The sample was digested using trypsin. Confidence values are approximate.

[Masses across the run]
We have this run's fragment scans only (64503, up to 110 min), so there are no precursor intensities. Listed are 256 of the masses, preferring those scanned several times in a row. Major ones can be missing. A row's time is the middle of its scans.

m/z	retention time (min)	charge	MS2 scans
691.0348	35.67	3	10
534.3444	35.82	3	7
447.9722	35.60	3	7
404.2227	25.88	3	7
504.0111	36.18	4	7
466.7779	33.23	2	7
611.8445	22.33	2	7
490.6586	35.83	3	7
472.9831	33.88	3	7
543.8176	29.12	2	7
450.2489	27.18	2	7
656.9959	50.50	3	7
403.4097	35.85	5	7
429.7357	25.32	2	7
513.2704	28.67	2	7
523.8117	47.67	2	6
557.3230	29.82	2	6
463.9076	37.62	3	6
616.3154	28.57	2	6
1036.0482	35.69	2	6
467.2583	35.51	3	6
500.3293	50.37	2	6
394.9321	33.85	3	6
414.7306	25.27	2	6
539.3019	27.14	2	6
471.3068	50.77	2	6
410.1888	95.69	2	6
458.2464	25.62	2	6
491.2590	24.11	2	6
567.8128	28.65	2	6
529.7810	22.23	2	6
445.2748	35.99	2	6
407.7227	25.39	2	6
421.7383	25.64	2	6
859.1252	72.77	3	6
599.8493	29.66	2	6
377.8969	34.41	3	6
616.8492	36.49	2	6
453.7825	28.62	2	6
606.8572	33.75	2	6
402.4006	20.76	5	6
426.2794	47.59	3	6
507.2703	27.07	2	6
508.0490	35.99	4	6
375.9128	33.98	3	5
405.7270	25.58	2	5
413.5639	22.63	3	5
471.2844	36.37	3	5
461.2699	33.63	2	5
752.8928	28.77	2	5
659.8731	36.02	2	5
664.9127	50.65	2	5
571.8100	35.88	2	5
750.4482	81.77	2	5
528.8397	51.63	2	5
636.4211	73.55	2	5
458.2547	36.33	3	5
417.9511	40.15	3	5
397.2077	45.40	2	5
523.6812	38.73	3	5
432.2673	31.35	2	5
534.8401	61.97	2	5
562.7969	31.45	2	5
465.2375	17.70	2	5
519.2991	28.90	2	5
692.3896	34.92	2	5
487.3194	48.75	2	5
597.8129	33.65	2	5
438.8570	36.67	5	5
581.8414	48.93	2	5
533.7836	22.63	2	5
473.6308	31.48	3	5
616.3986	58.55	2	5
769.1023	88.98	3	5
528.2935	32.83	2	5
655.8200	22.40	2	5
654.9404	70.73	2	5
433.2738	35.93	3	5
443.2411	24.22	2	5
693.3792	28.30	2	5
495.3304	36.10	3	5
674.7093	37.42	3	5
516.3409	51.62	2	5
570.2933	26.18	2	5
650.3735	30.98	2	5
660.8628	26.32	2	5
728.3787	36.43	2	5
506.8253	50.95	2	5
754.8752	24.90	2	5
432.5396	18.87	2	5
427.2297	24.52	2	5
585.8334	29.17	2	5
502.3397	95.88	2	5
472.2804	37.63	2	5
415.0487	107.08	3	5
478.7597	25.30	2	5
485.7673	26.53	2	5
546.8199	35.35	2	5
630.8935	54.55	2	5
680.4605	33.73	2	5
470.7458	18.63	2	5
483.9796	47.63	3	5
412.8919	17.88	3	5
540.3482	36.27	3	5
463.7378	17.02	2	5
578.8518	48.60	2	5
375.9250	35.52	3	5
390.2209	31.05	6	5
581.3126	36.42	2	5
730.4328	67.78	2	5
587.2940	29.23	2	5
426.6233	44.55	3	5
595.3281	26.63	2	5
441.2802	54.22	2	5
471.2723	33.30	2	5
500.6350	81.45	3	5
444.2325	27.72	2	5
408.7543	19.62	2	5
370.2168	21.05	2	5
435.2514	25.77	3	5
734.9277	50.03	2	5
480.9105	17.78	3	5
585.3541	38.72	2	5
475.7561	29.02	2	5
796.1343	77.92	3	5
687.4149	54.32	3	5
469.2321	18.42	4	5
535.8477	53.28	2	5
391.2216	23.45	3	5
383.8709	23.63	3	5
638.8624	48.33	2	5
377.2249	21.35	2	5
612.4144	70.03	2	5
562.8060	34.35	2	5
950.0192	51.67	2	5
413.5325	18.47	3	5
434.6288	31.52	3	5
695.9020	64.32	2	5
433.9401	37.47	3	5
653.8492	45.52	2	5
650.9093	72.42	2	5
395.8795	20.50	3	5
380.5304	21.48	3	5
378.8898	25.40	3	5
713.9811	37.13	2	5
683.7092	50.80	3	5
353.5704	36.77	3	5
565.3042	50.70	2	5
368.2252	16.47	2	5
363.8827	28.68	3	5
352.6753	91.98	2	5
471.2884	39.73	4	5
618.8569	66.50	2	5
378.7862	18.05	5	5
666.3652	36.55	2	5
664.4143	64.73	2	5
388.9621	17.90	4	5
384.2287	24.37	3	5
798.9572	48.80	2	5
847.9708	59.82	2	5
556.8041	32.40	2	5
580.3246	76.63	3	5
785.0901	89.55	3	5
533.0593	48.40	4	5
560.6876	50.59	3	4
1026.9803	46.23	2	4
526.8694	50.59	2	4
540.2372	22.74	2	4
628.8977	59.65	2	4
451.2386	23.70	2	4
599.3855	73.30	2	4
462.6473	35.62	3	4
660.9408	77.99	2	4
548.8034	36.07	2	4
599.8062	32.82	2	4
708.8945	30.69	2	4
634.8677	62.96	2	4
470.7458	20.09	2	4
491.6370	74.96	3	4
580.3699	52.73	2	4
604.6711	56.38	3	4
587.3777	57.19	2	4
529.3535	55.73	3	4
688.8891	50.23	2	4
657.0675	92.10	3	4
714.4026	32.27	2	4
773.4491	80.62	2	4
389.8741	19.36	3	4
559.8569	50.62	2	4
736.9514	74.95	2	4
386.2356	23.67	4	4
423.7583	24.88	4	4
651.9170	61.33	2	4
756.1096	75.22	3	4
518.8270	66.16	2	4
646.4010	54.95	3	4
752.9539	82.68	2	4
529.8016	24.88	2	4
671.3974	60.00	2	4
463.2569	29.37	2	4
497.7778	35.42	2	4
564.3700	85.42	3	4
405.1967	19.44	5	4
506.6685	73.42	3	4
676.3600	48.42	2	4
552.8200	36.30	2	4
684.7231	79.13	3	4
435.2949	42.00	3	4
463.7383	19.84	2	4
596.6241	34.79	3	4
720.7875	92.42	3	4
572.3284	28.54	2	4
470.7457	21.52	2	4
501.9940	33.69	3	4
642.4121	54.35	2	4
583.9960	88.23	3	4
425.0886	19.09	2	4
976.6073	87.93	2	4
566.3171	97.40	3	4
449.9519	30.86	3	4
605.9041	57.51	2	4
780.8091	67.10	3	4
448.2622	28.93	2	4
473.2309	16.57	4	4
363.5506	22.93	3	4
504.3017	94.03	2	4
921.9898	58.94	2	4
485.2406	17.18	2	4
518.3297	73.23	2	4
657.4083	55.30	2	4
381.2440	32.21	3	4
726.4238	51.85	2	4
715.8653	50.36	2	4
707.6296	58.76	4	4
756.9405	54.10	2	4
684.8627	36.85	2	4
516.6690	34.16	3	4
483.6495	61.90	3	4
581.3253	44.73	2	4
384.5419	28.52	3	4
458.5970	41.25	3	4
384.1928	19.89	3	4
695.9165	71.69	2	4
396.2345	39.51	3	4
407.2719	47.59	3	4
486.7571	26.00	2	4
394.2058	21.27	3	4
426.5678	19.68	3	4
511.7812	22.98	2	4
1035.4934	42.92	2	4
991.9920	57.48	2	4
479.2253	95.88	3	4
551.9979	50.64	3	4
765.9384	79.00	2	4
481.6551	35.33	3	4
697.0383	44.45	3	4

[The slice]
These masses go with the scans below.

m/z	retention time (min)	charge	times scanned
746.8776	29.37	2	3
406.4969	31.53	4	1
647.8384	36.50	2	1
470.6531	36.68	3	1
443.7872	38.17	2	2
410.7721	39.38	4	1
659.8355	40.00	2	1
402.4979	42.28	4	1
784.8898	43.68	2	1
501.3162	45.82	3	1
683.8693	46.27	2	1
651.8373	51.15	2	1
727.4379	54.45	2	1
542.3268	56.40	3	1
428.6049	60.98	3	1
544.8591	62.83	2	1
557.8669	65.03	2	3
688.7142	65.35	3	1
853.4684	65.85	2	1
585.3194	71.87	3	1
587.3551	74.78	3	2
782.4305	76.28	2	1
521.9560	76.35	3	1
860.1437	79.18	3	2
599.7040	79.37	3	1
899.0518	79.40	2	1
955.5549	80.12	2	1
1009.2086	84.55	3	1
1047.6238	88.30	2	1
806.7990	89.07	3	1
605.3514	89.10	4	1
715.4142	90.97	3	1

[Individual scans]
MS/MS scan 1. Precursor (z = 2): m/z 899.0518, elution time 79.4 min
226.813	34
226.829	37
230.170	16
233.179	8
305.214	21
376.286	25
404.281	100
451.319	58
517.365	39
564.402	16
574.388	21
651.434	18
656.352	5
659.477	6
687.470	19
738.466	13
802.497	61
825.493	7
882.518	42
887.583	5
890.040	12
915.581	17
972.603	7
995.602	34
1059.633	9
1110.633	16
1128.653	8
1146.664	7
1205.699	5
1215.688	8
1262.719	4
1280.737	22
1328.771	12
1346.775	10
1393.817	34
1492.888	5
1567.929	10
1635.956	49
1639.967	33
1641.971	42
Likeliest peptide: [TMTpro]-VIGLDIGSSSIK[TMTpro]
How sure: almost certain
Ion assignments: 451.319 = y1, 564.402 = y2, 651.434 = y3, 738.466 = y4, 825.493 = y5, 882.518 = y6, 995.602 = y7, 1110.633 = y8, 1280.737 = y10, 1393.817 = y11, 404.281 = b1, 517.365 = b2, 574.388 = b3, 687.470 = b4, 802.497 = b5, 915.581 = b6, 972.603 = b7, 1059.633 = b8, 1146.664 = b9, 1346.775 = b11, 1205.699 = y9-H2O, 1262.719 = y10-H2O, 1128.653 = b9-H2O, 1215.688 = b10-H2O, 1328.771 = b11-H2O, 376.286 = a1, 659.477 = a4, 887.583 = a6, 890.040 = p-H2O²⁺, 305.214 = tag ion

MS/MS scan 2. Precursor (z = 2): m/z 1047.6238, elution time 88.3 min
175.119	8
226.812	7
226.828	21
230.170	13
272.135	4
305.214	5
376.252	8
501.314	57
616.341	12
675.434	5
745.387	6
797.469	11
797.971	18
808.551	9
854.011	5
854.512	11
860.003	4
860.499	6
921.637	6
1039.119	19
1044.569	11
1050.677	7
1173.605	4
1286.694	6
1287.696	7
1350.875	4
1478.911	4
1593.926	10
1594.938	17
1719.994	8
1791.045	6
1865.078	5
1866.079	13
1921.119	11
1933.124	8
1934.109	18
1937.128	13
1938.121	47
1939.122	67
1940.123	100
Likeliest peptide: [TMTpro]-AK[TMTpro]LESLVEDLVNR
How sure: almost certain
Ion assignments: 175.119 = y1, 501.314 = y4, 616.341 = y5, 745.387 = y6, 1044.569 = y9, 1173.605 = y10, 1286.694 = y11, 860.003 = y12²⁺, 376.252 = b1, 808.551 = b2, 921.637 = b3, 1050.677 = b4, 675.434 = b7²⁺, 1478.911 = b8, 1593.926 = b9, 797.469 = b9²⁺, 854.011 = b10²⁺, 272.135 = y2-NH3, 1039.119 = p-NH3²⁺, 305.214 = tag ion, 797.971 = b9²⁺ 13C, 860.499 = y12²⁺ 13C, 1287.696 = y11 13C, 1594.938 = b9 13C

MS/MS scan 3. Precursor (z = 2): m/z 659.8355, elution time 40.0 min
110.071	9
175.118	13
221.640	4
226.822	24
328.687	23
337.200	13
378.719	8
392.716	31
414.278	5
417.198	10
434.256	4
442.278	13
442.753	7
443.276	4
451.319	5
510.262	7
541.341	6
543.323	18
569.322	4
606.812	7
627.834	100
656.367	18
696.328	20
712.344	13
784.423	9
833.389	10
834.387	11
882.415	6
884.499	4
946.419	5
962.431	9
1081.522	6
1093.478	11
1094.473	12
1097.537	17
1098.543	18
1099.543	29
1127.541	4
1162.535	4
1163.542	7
Likeliest peptide: [TMTpro]-EYDSM[Oxidation]VVR
How sure: highly likely
Ion assignments: 175.118 = y1, 434.256 = b1, 712.344 = b3, 946.419 = b5, 543.323 = y5-CH4SO, 882.415 = b5-CH4SO, 569.322 = a2, 627.834 = p-CH4SO²⁺
Further peaks fit a co-eluting peptide: [TMTpro]-HVDQVMEHGEYATR (3+, m/z 659.32): 541.341 = b2, 656.367 = b3, 696.328 = y6, 784.423 = b4, 833.389 = y7, 962.431 = y8, 1093.478 = y9

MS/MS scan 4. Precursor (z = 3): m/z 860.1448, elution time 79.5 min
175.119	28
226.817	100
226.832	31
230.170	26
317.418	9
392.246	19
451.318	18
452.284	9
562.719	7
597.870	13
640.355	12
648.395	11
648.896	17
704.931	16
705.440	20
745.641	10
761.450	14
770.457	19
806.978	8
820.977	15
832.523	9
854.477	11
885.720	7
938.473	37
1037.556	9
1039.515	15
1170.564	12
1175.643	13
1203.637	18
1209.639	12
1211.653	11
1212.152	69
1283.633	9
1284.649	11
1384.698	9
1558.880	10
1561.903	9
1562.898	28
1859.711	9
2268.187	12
Likeliest peptide: [TMTpro]-SIK[TMTpro]EQTLMTPYLQFDR
How sure: almost certain
Ion assignments: 175.119 = y1, 938.473 = y7, 1039.515 = y8, 1170.564 = y9, 1283.633 = y10, 1384.698 = y11, 1037.556 = y14²⁺, 392.246 = b1, 597.870 = b5²⁺, 648.395 = b6²⁺, 704.931 = b7²⁺, 770.457 = b8²⁺, 820.977 = b9²⁺, 761.450 = b8-H2O²⁺, 854.477 = p-NH3³⁺

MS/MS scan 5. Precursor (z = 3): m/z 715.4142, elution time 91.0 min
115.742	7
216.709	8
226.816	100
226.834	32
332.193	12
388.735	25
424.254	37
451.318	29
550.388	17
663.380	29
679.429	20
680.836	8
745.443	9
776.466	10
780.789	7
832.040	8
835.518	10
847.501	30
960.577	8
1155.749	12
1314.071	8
Likeliest peptide: [TMTpro]-VMQLALSDFGVEVK[TMTpro]
How sure: almost certain
Ion assignments: 451.318 = y1, 550.388 = y2, 679.429 = y3, 835.518 = y5, 663.380 = b3, 776.466 = b4, 847.501 = b5, 960.577 = b6

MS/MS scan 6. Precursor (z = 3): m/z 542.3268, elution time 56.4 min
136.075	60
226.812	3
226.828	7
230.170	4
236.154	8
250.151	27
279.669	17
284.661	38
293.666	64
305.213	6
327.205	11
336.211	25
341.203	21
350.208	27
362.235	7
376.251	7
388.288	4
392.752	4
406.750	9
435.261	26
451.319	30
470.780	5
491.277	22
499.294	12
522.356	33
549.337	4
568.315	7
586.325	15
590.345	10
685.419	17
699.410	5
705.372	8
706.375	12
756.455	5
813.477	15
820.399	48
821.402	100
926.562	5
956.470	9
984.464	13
Likeliest peptide: [TMTpro]-GHSLLGAYAK[TMTpro]
How sure: almost certain
Ion assignments: 451.319 = y1, 522.356 = y2, 685.419 = y3, 756.455 = y4, 813.477 = y5, 926.562 = y6, 362.235 = b1, 499.294 = b2, 250.151 = b2²⁺, 586.325 = b3, 293.666 = b3²⁺, 699.410 = b4, 350.208 = b4²⁺, 406.750 = b5²⁺, 435.261 = b6²⁺, 470.780 = b7²⁺, 568.315 = b3-H2O, 284.661 = b3-H2O²⁺, 341.203 = b4-H2O²⁺, 136.075 = Y immonium, 305.213 = tag ion

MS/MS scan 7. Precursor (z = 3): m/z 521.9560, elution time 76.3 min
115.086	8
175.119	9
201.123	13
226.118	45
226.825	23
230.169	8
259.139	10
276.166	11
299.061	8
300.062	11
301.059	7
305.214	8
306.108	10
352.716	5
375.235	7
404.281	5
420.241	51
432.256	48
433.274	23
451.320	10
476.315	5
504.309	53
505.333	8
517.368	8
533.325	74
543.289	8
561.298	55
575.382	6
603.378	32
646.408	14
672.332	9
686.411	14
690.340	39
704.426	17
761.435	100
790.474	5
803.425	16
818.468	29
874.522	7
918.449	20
Likeliest peptide: [TMTpro]-DLLDLEEGVTR
How sure: almost certain
Ion assignments: 175.119 = y1, 276.166 = y2, 375.235 = y3, 432.256 = y4, 561.298 = y5, 690.340 = y6, 803.425 = y7, 918.449 = y8, 420.241 = b1, 533.325 = b2, 646.408 = b3, 761.435 = b4, 874.522 = b5, 259.139 = y2-NH3, 543.289 = y5-H2O, 672.332 = y6-H2O, 505.333 = a2, 201.123 = internal VT, 305.214 = tag ion

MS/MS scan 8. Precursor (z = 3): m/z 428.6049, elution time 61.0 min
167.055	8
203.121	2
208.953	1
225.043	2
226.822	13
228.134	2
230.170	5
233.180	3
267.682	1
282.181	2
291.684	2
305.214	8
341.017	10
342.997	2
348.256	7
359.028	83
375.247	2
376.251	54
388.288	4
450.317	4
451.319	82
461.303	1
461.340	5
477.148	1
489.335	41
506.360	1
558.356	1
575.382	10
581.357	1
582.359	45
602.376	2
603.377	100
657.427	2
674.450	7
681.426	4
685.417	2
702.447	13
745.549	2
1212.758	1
Likeliest peptide: unidentified

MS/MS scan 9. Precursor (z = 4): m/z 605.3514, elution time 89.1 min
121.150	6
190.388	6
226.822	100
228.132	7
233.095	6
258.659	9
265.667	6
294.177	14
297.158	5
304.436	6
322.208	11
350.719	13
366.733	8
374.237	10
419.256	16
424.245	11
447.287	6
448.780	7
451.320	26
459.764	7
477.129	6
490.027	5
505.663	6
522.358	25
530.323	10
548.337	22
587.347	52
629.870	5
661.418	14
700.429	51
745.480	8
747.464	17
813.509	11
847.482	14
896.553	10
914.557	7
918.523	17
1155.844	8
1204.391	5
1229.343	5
Likeliest peptide: [TMTpro]-AATLADAINLLADNPQAK[TMTpro]
How sure: highly likely
Ion assignments: 451.320 = y1, 522.358 = y2, 747.464 = y4, 374.237 = y4²⁺, 447.287 = b2, 548.337 = b3, 661.418 = b4, 847.482 = b6, 918.523 = b7, 530.323 = b3-H2O, 297.158 = internal PQA

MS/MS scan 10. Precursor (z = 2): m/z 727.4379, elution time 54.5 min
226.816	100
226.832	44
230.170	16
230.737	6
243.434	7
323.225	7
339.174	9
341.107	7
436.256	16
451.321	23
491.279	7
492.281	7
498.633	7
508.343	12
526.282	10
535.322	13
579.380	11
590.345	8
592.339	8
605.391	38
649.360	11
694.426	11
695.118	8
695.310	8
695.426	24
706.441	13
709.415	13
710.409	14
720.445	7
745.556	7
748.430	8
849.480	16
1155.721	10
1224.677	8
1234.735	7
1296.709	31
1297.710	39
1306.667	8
Likeliest peptide: [TMTpro]-MVGGVTPGK[TMTpro]
How sure: almost certain
Ion assignments: 451.321 = y1, 508.343 = y2, 605.391 = y3, 706.441 = y4, 436.256 = b1, 535.322 = b2, 592.339 = b3, 649.360 = b4, 748.430 = b5, 849.480 = b6

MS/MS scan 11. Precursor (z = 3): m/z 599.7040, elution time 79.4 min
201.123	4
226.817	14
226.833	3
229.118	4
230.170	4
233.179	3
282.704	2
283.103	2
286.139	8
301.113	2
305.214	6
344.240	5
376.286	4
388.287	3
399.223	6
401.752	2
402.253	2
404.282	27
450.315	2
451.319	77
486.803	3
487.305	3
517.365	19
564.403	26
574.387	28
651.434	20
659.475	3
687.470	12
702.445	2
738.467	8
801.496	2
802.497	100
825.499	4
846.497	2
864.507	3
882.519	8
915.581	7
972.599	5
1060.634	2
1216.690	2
Same neutral mass as scan 1, in a different charge state and at about the same time. Recurring here: that scan's b6, b7, y1, y2, y3, y4, y5 and y6.
Likeliest peptide: [TMTpro]-VIGLDIGSSSIK[TMTpro]
How sure: almost certain
Ion assignments: 451.319 = y1, 564.403 = y2, 282.704 = y2²⁺, 651.434 = y3, 738.467 = y4, 825.499 = y5, 882.519 = y6, 404.282 = b1, 517.365 = b2, 574.387 = b3, 687.470 = b4, 802.497 = b5, 915.581 = b6, 972.599 = b7, 864.507 = y6-H2O, 376.286 = a1, 659.475 = a4, 201.123 = internal SI, 229.118 = internal LD, 286.139 = internal GLD, 399.223 = internal IGLD, 305.214 = tag ion

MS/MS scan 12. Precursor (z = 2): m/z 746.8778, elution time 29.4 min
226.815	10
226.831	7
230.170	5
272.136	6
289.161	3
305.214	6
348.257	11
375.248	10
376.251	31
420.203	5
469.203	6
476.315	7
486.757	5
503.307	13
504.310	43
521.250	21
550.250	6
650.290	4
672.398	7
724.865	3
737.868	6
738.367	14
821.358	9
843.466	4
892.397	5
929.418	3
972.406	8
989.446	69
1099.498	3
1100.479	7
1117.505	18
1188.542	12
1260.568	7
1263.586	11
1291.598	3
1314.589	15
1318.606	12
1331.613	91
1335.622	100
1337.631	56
Likeliest peptide: [TMTpro]-AQPAGNETMNR
How sure: almost certain
Ion assignments: 289.161 = y2, 420.203 = y3, 521.250 = y4, 650.290 = y5, 821.358 = y7, 892.397 = y8, 989.446 = y9, 1117.505 = y10, 376.251 = b1, 504.310 = b2, 672.398 = b4, 843.466 = b6, 272.136 = y2-NH3, 1099.498 = y10-H2O, 1100.479 = y10-NH3, 550.250 = y10-H2O²⁺, 348.257 = a1, 476.315 = a2, 737.868 = p-H2O²⁺, 738.367 = p-NH3²⁺, 469.203 = internal PAGNE, 305.214 = tag ion

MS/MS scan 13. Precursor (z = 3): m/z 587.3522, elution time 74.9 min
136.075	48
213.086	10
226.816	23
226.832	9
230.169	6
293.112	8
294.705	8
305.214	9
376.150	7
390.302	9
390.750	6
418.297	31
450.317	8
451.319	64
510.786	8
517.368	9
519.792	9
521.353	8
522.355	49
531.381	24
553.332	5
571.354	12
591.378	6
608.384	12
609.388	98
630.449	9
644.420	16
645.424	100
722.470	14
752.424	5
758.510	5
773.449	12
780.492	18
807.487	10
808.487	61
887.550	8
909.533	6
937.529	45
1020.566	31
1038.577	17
Likeliest peptide: [TMTpro]-ILGGYETLSAK[TMTpro]
How sure: almost certain
Ion assignments: 451.319 = y1, 522.355 = y2, 609.388 = y3, 722.470 = y4, 418.297 = b1, 531.381 = b2, 645.424 = b4, 808.487 = b5, 937.529 = b6, 1038.577 = b7, 591.378 = y3-H2O, 1020.566 = b7-H2O, 390.302 = a1, 780.492 = a5, 909.533 = a6, 293.112 = internal YE, 136.075 = Y immonium, 305.214 = tag ion

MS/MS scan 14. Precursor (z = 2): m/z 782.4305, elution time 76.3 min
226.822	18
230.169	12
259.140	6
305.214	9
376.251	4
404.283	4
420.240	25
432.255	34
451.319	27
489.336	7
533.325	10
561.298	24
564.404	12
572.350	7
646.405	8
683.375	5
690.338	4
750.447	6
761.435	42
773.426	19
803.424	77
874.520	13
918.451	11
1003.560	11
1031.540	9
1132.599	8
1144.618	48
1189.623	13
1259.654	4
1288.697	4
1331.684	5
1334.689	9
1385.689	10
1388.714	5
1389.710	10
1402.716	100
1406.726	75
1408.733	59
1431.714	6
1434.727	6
The same neutral mass as scan 7, in a different charge state and at about the same time. Shared peaks include scan 7's b3, b4, b5, y4, y5, y6, y7 and y8.
Likeliest peptide: [TMTpro]-DLLDLEEGVTR
How sure: almost certain
Ion assignments: 432.255 = y4, 561.298 = y5, 690.338 = y6, 803.424 = y7, 918.451 = y8, 1031.540 = y9, 1144.618 = y10, 420.240 = b1, 533.325 = b2, 646.405 = b3, 761.435 = b4, 874.520 = b5, 1003.560 = b6, 1132.599 = b7, 1189.623 = b8, 1288.697 = b9, 259.140 = y2-NH3, 773.426 = p-H2O²⁺, 305.214 = tag ion

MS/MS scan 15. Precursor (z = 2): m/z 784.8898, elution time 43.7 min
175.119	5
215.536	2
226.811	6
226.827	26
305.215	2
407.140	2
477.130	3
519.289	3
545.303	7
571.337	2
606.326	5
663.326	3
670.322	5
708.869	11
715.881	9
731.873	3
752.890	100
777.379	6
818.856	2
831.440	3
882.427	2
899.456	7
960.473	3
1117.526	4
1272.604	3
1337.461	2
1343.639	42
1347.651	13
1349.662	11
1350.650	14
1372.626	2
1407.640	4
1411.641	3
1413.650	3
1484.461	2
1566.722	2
Likeliest peptide: [TMTpro]-M[Oxidation]MSPQEQLER
How sure: highly likely
Ion assignments: 175.119 = y1, 545.303 = y4, 899.456 = y7, 1117.526 = y9, 670.322 = b3, 882.427 = y7-NH3, 519.289 = b2-CH4SO, 606.326 = b3-CH4SO, 960.473 = b6-CH4SO, 752.890 = p-CH4SO²⁺, 305.215 = tag ion

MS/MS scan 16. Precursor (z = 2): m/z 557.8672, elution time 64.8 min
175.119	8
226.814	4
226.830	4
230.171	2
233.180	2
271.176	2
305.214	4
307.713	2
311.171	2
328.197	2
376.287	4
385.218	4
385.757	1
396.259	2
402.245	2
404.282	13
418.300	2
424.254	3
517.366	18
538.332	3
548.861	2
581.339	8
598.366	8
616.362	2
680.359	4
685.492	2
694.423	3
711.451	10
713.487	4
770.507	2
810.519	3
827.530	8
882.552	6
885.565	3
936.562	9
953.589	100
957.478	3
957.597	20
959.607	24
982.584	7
Likeliest peptide: [TMTpro]-VLPVGGIR
How sure: almost certain
Ion assignments: 175.119 = y1, 402.245 = y4, 598.366 = y6, 711.451 = y7, 404.282 = b1, 517.366 = b2, 713.487 = b4, 770.507 = b5, 827.530 = b6, 271.176 = y2-NH3, 328.197 = y3-NH3, 385.218 = y4-NH3, 581.339 = y6-NH3, 694.423 = y7-NH3, 376.287 = a1, 685.492 = a4, 548.861 = p-H2O²⁺, 311.171 = internal PVGG, 424.254 = internal PVGGI, 305.214 = tag ion

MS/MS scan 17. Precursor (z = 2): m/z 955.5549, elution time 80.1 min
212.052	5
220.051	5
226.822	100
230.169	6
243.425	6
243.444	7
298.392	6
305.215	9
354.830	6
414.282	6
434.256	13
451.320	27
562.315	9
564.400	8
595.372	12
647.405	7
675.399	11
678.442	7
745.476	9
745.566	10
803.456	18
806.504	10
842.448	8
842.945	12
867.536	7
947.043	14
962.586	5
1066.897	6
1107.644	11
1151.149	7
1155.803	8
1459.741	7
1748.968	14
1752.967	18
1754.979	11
Likeliest peptide: [TMTpro]-EQLQGMLQNLK[TMTpro]
How sure: almost certain
Ion assignments: 451.320 = y1, 564.400 = y2, 678.442 = y3, 806.504 = y4, 1107.644 = y7, 434.256 = b1, 562.315 = b2, 675.399 = b3, 803.456 = b4, 647.405 = a3, 947.043 = p-NH3²⁺, 305.215 = tag ion

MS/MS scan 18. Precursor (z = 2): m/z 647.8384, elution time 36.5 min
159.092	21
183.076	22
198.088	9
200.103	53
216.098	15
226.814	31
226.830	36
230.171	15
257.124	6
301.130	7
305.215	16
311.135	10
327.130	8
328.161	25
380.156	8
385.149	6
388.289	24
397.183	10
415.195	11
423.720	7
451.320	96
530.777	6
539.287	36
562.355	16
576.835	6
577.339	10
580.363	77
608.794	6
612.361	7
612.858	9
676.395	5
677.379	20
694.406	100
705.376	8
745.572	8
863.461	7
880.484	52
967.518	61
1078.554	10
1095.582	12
Likeliest peptide: AQQSWNEK[TMTpro]
How sure: almost certain
Ion assignments: 451.320 = y1, 580.363 = y2, 694.406 = y3, 880.484 = y4, 967.518 = y5, 1095.582 = y6, 200.103 = b2, 328.161 = b3, 415.195 = b4, 562.355 = y2-H2O, 676.395 = y3-H2O, 677.379 = y3-NH3, 863.461 = y4-NH3, 1078.554 = y6-NH3, 539.287 = y6-H2O²⁺, 183.076 = b2-NH3, 311.135 = b3-NH3, 397.183 = b4-H2O, 198.088 = internal QS-H2O, 216.098 = internal QS, 257.124 = internal QQ, 301.130 = internal WN, 159.092 = W immonium, 305.215 = tag ion

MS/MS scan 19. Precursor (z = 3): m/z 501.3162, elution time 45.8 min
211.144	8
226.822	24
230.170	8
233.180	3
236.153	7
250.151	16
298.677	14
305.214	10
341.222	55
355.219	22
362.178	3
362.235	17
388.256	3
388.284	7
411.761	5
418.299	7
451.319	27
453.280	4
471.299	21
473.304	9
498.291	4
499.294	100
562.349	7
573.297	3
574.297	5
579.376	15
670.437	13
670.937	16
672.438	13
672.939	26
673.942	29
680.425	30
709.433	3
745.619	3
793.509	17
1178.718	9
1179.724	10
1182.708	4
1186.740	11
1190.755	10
Likeliest peptide: [TMTpro]-GHPLLTQK[TMTpro]
How sure: almost certain
Ion assignments: 451.319 = y1, 579.376 = y2, 680.425 = y3, 793.509 = y4, 362.235 = b1, 499.294 = b2, 250.151 = b2²⁺, 298.677 = b3²⁺, 709.433 = b4, 355.219 = b4²⁺, 411.761 = b5²⁺, 562.349 = y2-NH3, 388.256 = y4-H2O²⁺, 453.280 = b6-H2O²⁺, 471.299 = a2, 211.144 = internal PL, 305.214 = tag ion

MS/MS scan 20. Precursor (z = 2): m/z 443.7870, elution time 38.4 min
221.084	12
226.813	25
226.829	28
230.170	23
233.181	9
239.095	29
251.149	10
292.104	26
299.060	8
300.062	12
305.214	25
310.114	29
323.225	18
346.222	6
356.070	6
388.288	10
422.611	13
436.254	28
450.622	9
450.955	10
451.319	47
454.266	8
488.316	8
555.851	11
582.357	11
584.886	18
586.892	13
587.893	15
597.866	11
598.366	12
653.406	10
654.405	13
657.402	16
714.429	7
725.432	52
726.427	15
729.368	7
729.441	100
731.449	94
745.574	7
Likeliest peptide: none found

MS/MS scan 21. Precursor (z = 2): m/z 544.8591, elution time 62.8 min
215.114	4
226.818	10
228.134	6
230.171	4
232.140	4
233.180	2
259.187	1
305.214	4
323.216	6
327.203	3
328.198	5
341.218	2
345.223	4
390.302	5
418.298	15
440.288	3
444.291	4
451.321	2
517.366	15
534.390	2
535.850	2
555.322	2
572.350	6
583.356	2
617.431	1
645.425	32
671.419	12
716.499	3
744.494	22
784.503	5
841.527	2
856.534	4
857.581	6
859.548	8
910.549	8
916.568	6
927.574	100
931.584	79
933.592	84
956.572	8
Likeliest peptide: [TMTpro]-LVQVIGR
How sure: more likely than not
Alternative assignments: [TMTpro]-LVQVLGR (less likely)
The sequence fits with Ile and with Leu.
Ion assignments (first sequence): 232.140 = y2, 345.223 = y3, 444.291 = y4, 572.350 = y5, 671.419 = y6, 418.298 = b1, 517.366 = b2, 645.425 = b3, 744.494 = b4, 857.581 = b5, 215.114 = y2-NH3, 328.198 = y3-NH3, 555.322 = y5-NH3, 390.302 = a1, 617.431 = a3, 716.499 = a4, 535.850 = p-H2O²⁺, 327.203 = internal VQV, 341.218 = internal QVI, 440.288 = internal VQVI, 305.214 = tag ion

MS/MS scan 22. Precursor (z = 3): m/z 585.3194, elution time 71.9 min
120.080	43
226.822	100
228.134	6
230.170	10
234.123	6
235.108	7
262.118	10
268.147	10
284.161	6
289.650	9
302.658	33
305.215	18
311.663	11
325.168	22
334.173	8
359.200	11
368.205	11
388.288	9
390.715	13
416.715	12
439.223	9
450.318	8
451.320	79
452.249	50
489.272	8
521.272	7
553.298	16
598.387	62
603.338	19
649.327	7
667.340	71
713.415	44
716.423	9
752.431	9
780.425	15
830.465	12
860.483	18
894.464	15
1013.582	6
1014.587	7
Likeliest peptide: [TMTpro]-M[Oxidation]TNINFDFK[TMTpro]
How sure: almost certain
Ion assignments: 451.320 = y1, 598.387 = y2, 713.415 = y3, 860.483 = y4, 452.249 = b1, 553.298 = b2, 667.340 = b3, 780.425 = b4, 894.464 = b5, 603.338 = b3-CH4SO, 649.327 = b3-H2O, 716.423 = b4-CH4SO, 830.465 = b5-CH4SO, 752.431 = a4, 228.134 = internal NI, 234.123 = internal NF-CO, 262.118 = internal NF, 120.080 = F immonium, 305.215 = tag ion

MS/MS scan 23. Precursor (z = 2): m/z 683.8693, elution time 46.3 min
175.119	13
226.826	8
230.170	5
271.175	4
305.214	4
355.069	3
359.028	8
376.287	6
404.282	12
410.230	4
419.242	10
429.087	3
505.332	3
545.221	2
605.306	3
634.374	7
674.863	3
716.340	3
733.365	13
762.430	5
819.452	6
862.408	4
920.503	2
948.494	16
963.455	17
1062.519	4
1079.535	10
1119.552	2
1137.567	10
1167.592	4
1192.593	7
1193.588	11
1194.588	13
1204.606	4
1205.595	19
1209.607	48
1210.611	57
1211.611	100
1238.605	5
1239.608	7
Likeliest peptide: [TMTpro]-VTEQGEMIR
How sure: almost certain
Ion assignments: 175.119 = y1, 419.242 = y3, 605.306 = y5, 733.365 = y6, 862.408 = y7, 963.455 = y8, 404.282 = b1, 505.332 = b2, 634.374 = b3, 762.430 = b4, 819.452 = b5, 948.494 = b6, 1079.535 = b7, 271.175 = y2-NH3, 716.340 = y6-NH3, 376.287 = a1, 920.503 = a6, 674.863 = p-H2O²⁺, 305.214 = tag ion

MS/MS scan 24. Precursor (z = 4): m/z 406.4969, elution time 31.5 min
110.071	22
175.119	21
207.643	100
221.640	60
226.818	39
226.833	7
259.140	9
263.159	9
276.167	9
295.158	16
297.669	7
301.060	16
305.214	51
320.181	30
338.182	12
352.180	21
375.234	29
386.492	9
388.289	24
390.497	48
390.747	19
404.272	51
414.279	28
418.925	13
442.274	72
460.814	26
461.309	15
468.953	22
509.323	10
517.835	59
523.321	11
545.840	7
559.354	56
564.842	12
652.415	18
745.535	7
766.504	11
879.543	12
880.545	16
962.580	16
Likeliest peptide: [TMTpro]-HM[Oxidation]NIK[TMTpro]VTR
How sure: almost certain
Ion assignments: 175.119 = y1, 276.167 = y2, 375.234 = y3, 404.272 = y4²⁺, 460.814 = y5²⁺, 517.835 = y6²⁺, 442.274 = b1, 221.640 = b1²⁺, 295.158 = b2²⁺, 352.180 = b3²⁺, 259.140 = y2-NH3, 509.323 = y6-NH3²⁺, 414.279 = a1, 390.497 = p-CH4SO⁴⁺, 110.071 = H immonium, 305.214 = tag ion, 390.747 = p-CH4SO⁴⁺ 13C

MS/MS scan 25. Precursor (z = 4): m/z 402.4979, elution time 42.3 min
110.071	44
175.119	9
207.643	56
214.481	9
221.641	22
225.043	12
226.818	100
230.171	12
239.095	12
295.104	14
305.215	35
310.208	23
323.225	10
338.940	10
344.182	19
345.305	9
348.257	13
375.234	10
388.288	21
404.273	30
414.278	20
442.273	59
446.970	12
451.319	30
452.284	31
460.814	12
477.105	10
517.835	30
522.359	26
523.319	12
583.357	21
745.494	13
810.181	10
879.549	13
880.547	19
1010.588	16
Against scan 24, the neutral mass is about 16.00 Da lighter. Recurring here: that scan's b1, b1²⁺, y1, y3, y4²⁺, y5²⁺ and y6²⁺. Shifted by that mass, divided by the ion's charge: scan 24's b3²⁺ to 344.182.
Likeliest peptide: [TMTpro]-HMNIK[TMTpro]VTR
How sure: almost certain
Ion assignments: 175.119 = y1, 375.234 = y3, 404.273 = y4²⁺, 460.814 = y5²⁺, 517.835 = y6²⁺, 583.357 = y7²⁺, 442.273 = b1, 221.641 = b1²⁺, 344.182 = b3²⁺, 414.278 = a1, 110.071 = H immonium, 305.215 = tag ion

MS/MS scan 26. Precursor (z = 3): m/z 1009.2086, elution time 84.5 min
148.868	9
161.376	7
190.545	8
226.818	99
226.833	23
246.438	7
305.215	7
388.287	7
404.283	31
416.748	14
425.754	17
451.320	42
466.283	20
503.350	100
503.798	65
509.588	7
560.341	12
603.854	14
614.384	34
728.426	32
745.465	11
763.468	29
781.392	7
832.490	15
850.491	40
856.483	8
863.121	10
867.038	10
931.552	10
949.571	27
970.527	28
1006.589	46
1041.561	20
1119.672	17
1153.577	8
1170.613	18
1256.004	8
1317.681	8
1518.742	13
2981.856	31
Likeliest peptide: [TMTpro]-VVPYSVGISTSLSNFEANQNYK[TMTpro]
How sure: almost certain
Ion assignments: 451.320 = y1, 614.384 = y2, 728.426 = y3, 856.483 = y4, 970.527 = y5, 1041.561 = y6, 1170.613 = y7, 1317.681 = y8, 1518.742 = y10, 404.283 = b1, 503.350 = b2, 763.468 = b4, 850.491 = b5, 949.571 = b6, 1006.589 = b7, 1119.672 = b8, 1153.577 = y7-NH3, 745.465 = b4-H2O, 832.490 = b5-H2O, 931.552 = b6-H2O, 305.215 = tag ion

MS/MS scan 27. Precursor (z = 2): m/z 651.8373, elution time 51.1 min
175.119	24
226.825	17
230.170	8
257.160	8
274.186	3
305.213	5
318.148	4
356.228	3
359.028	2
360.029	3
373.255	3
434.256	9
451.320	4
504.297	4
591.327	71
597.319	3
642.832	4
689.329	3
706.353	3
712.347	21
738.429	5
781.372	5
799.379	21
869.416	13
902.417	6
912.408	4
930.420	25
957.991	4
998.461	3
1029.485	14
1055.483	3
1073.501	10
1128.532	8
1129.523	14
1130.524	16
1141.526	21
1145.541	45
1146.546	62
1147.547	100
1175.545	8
Relative to scan 3, the neutral mass is about 16.00 Da lighter. Recurring here: scan 3's b1, b3 and y1. Shifted by that mass: scan 3's b5 to 930.420.
Likeliest peptide: [TMTpro]-EYDSMVVR
How sure: almost certain
Ion assignments: 175.119 = y1, 274.186 = y2, 373.255 = y3, 504.297 = y4, 591.327 = y5, 706.353 = y6, 869.416 = y7, 434.256 = b1, 597.319 = b2, 712.347 = b3, 799.379 = b4, 930.420 = b5, 1029.485 = b6, 257.160 = y2-NH3, 356.228 = y3-NH3, 689.329 = y6-NH3, 781.372 = b4-H2O, 912.408 = b5-H2O, 642.832 = p-H2O²⁺, 318.148 = internal SMV, 305.213 = tag ion

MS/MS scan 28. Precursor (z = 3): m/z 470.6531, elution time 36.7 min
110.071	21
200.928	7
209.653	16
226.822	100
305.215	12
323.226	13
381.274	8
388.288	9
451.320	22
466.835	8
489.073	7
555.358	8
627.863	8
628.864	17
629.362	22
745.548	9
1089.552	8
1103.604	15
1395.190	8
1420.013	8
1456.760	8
Likeliest peptide: no confident match

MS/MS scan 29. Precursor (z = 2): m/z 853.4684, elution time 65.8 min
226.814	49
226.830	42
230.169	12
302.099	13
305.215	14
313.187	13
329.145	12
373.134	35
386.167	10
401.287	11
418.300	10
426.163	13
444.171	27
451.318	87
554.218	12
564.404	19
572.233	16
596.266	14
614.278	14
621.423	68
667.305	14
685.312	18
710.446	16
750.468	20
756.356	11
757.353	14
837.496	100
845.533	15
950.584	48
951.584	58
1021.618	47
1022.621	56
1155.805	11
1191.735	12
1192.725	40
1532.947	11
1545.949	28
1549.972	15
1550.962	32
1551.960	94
Likeliest peptide: AADDAAGLAISEGLK[TMTpro]
How sure: almost certain
Ion assignments: 451.318 = y1, 564.404 = y2, 621.423 = y3, 750.468 = y4, 837.496 = y5, 950.584 = y6, 1021.618 = y7, 373.134 = b4, 444.171 = b5, 572.233 = b7, 685.312 = b8, 756.356 = b9, 426.163 = b5-H2O, 554.218 = b7-H2O, 667.305 = b8-H2O, 302.099 = internal ADD, 313.187 = internal AAGL, 305.215 = tag ion, 951.584 = y6 13C, 1022.621 = y7 13C

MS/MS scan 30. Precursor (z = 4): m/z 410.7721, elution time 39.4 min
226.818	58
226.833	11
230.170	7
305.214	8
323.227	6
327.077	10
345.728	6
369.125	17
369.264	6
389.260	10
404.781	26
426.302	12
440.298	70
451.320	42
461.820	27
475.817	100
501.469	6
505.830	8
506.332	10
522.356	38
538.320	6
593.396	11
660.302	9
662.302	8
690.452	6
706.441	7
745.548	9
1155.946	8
Likeliest peptide: [TMTpro]-K[TMTpro]AAAPAAK[TMTpro]
How sure: almost certain
Ion assignments: 451.320 = y1, 522.356 = y2, 593.396 = y3, 690.452 = y4, 345.728 = y4²⁺, 369.264 = b1²⁺, 404.781 = b2²⁺, 440.298 = b3²⁺, 475.817 = b4²⁺, 305.214 = tag ion

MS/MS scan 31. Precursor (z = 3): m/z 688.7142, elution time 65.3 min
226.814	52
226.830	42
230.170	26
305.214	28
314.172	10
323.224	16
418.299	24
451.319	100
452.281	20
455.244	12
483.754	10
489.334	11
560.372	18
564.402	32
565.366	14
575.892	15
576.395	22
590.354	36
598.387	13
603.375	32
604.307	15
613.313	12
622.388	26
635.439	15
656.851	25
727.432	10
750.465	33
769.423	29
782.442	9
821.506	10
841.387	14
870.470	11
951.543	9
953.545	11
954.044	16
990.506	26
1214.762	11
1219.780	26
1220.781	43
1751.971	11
Likeliest peptide: [TMTpro]-FIGM[Oxidation]TGGGTTADAIK[TMTpro]
How sure: almost certain
Ion assignments: 451.319 = y1, 564.402 = y2, 635.439 = y3, 750.465 = y4, 821.506 = y5, 452.281 = b1, 565.366 = b2, 622.388 = b3, 769.423 = b4, 870.470 = b5, 305.214 = tag ion

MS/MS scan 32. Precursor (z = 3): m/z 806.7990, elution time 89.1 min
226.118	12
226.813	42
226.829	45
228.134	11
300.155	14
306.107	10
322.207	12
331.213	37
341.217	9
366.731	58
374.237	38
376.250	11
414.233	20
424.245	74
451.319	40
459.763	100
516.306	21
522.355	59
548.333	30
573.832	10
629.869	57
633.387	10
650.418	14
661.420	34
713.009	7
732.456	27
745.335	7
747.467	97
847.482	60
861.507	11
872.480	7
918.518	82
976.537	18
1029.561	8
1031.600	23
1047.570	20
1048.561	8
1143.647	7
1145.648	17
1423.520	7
Same neutral mass as scan 9, at another charge and at about the same time. The peaks in common include that scan's b3, b4, b6, b7, y1, y2, y4 and y4²⁺.
Likeliest peptide: [TMTpro]-AATLADAINLLADNPQAK[TMTpro]
How sure: almost certain
Ion assignments: 451.319 = y1, 522.355 = y2, 650.418 = y3, 747.467 = y4, 374.237 = y4²⁺, 861.507 = y5, 976.537 = y6, 1047.570 = y7, 376.250 = b1, 548.333 = b3, 661.420 = b4, 732.456 = b5, 847.482 = b6, 918.518 = b7, 1031.600 = b8, 1145.648 = b9, 633.387 = y3-NH3, 1029.561 = y7-H2O, 226.118 = internal PQ, 228.134 = internal IN, 300.155 = internal LAD, 341.217 = internal INL

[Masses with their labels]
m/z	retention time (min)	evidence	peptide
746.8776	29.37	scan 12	[TMTpro]-AQPAGNETMNR
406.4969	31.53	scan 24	[TMTpro]-HM[Oxidation]NIK[TMTpro]VTR
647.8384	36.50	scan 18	AQQSWNEK[TMTpro]
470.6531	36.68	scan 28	unlabelled
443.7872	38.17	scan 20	unlabelled
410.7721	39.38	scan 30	[TMTpro]-K[TMTpro]AAAPAAK[TMTpro]
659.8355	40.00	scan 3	[TMTpro]-EYDSM[Oxidation]VVR
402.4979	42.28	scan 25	[TMTpro]-HMNIK[TMTpro]VTR
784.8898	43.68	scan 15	[TMTpro]-M[Oxidation]MSPQEQLER
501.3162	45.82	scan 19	[TMTpro]-GHPLLTQK[TMTpro]
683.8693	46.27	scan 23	[TMTpro]-VTEQGEMIR
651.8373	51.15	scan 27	[TMTpro]-EYDSMVVR
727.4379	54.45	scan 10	[TMTpro]-MVGGVTPGK[TMTpro]
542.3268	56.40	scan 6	[TMTpro]-GHSLLGAYAK[TMTpro]
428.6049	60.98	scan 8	unlabelled
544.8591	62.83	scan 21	[TMTpro]-LVQVIGR (I or L uncertain)
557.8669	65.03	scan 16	[TMTpro]-VLPVGGIR
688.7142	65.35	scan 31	[TMTpro]-FIGM[Oxidation]TGGGTTADAIK[TMTpro]
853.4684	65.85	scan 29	AADDAAGLAISEGLK[TMTpro]
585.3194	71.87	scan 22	[TMTpro]-M[Oxidation]TNINFDFK[TMTpro]
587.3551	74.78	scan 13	[TMTpro]-ILGGYETLSAK[TMTpro]
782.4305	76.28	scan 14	[TMTpro]-DLLDLEEGVTR
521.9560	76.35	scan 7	[TMTpro]-DLLDLEEGVTR
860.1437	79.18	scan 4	[TMTpro]-SIK[TMTpro]EQTLMTPYLQFDR
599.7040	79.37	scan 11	[TMTpro]-VIGLDIGSSSIK[TMTpro]
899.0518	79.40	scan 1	[TMTpro]-VIGLDIGSSSIK[TMTpro]
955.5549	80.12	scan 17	[TMTpro]-EQLQGMLQNLK[TMTpro]
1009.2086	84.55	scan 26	[TMTpro]-VVPYSVGISTSLSNFEANQNYK[TMTpro]
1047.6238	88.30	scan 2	[TMTpro]-AK[TMTpro]LESLVEDLVNR
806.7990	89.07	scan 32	[TMTpro]-AATLADAINLLADNPQAK[TMTpro]
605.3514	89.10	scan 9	[TMTpro]-AATLADAINLLADNPQAK[TMTpro]
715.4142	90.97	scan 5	[TMTpro]-VMQLALSDFGVEVK[TMTpro]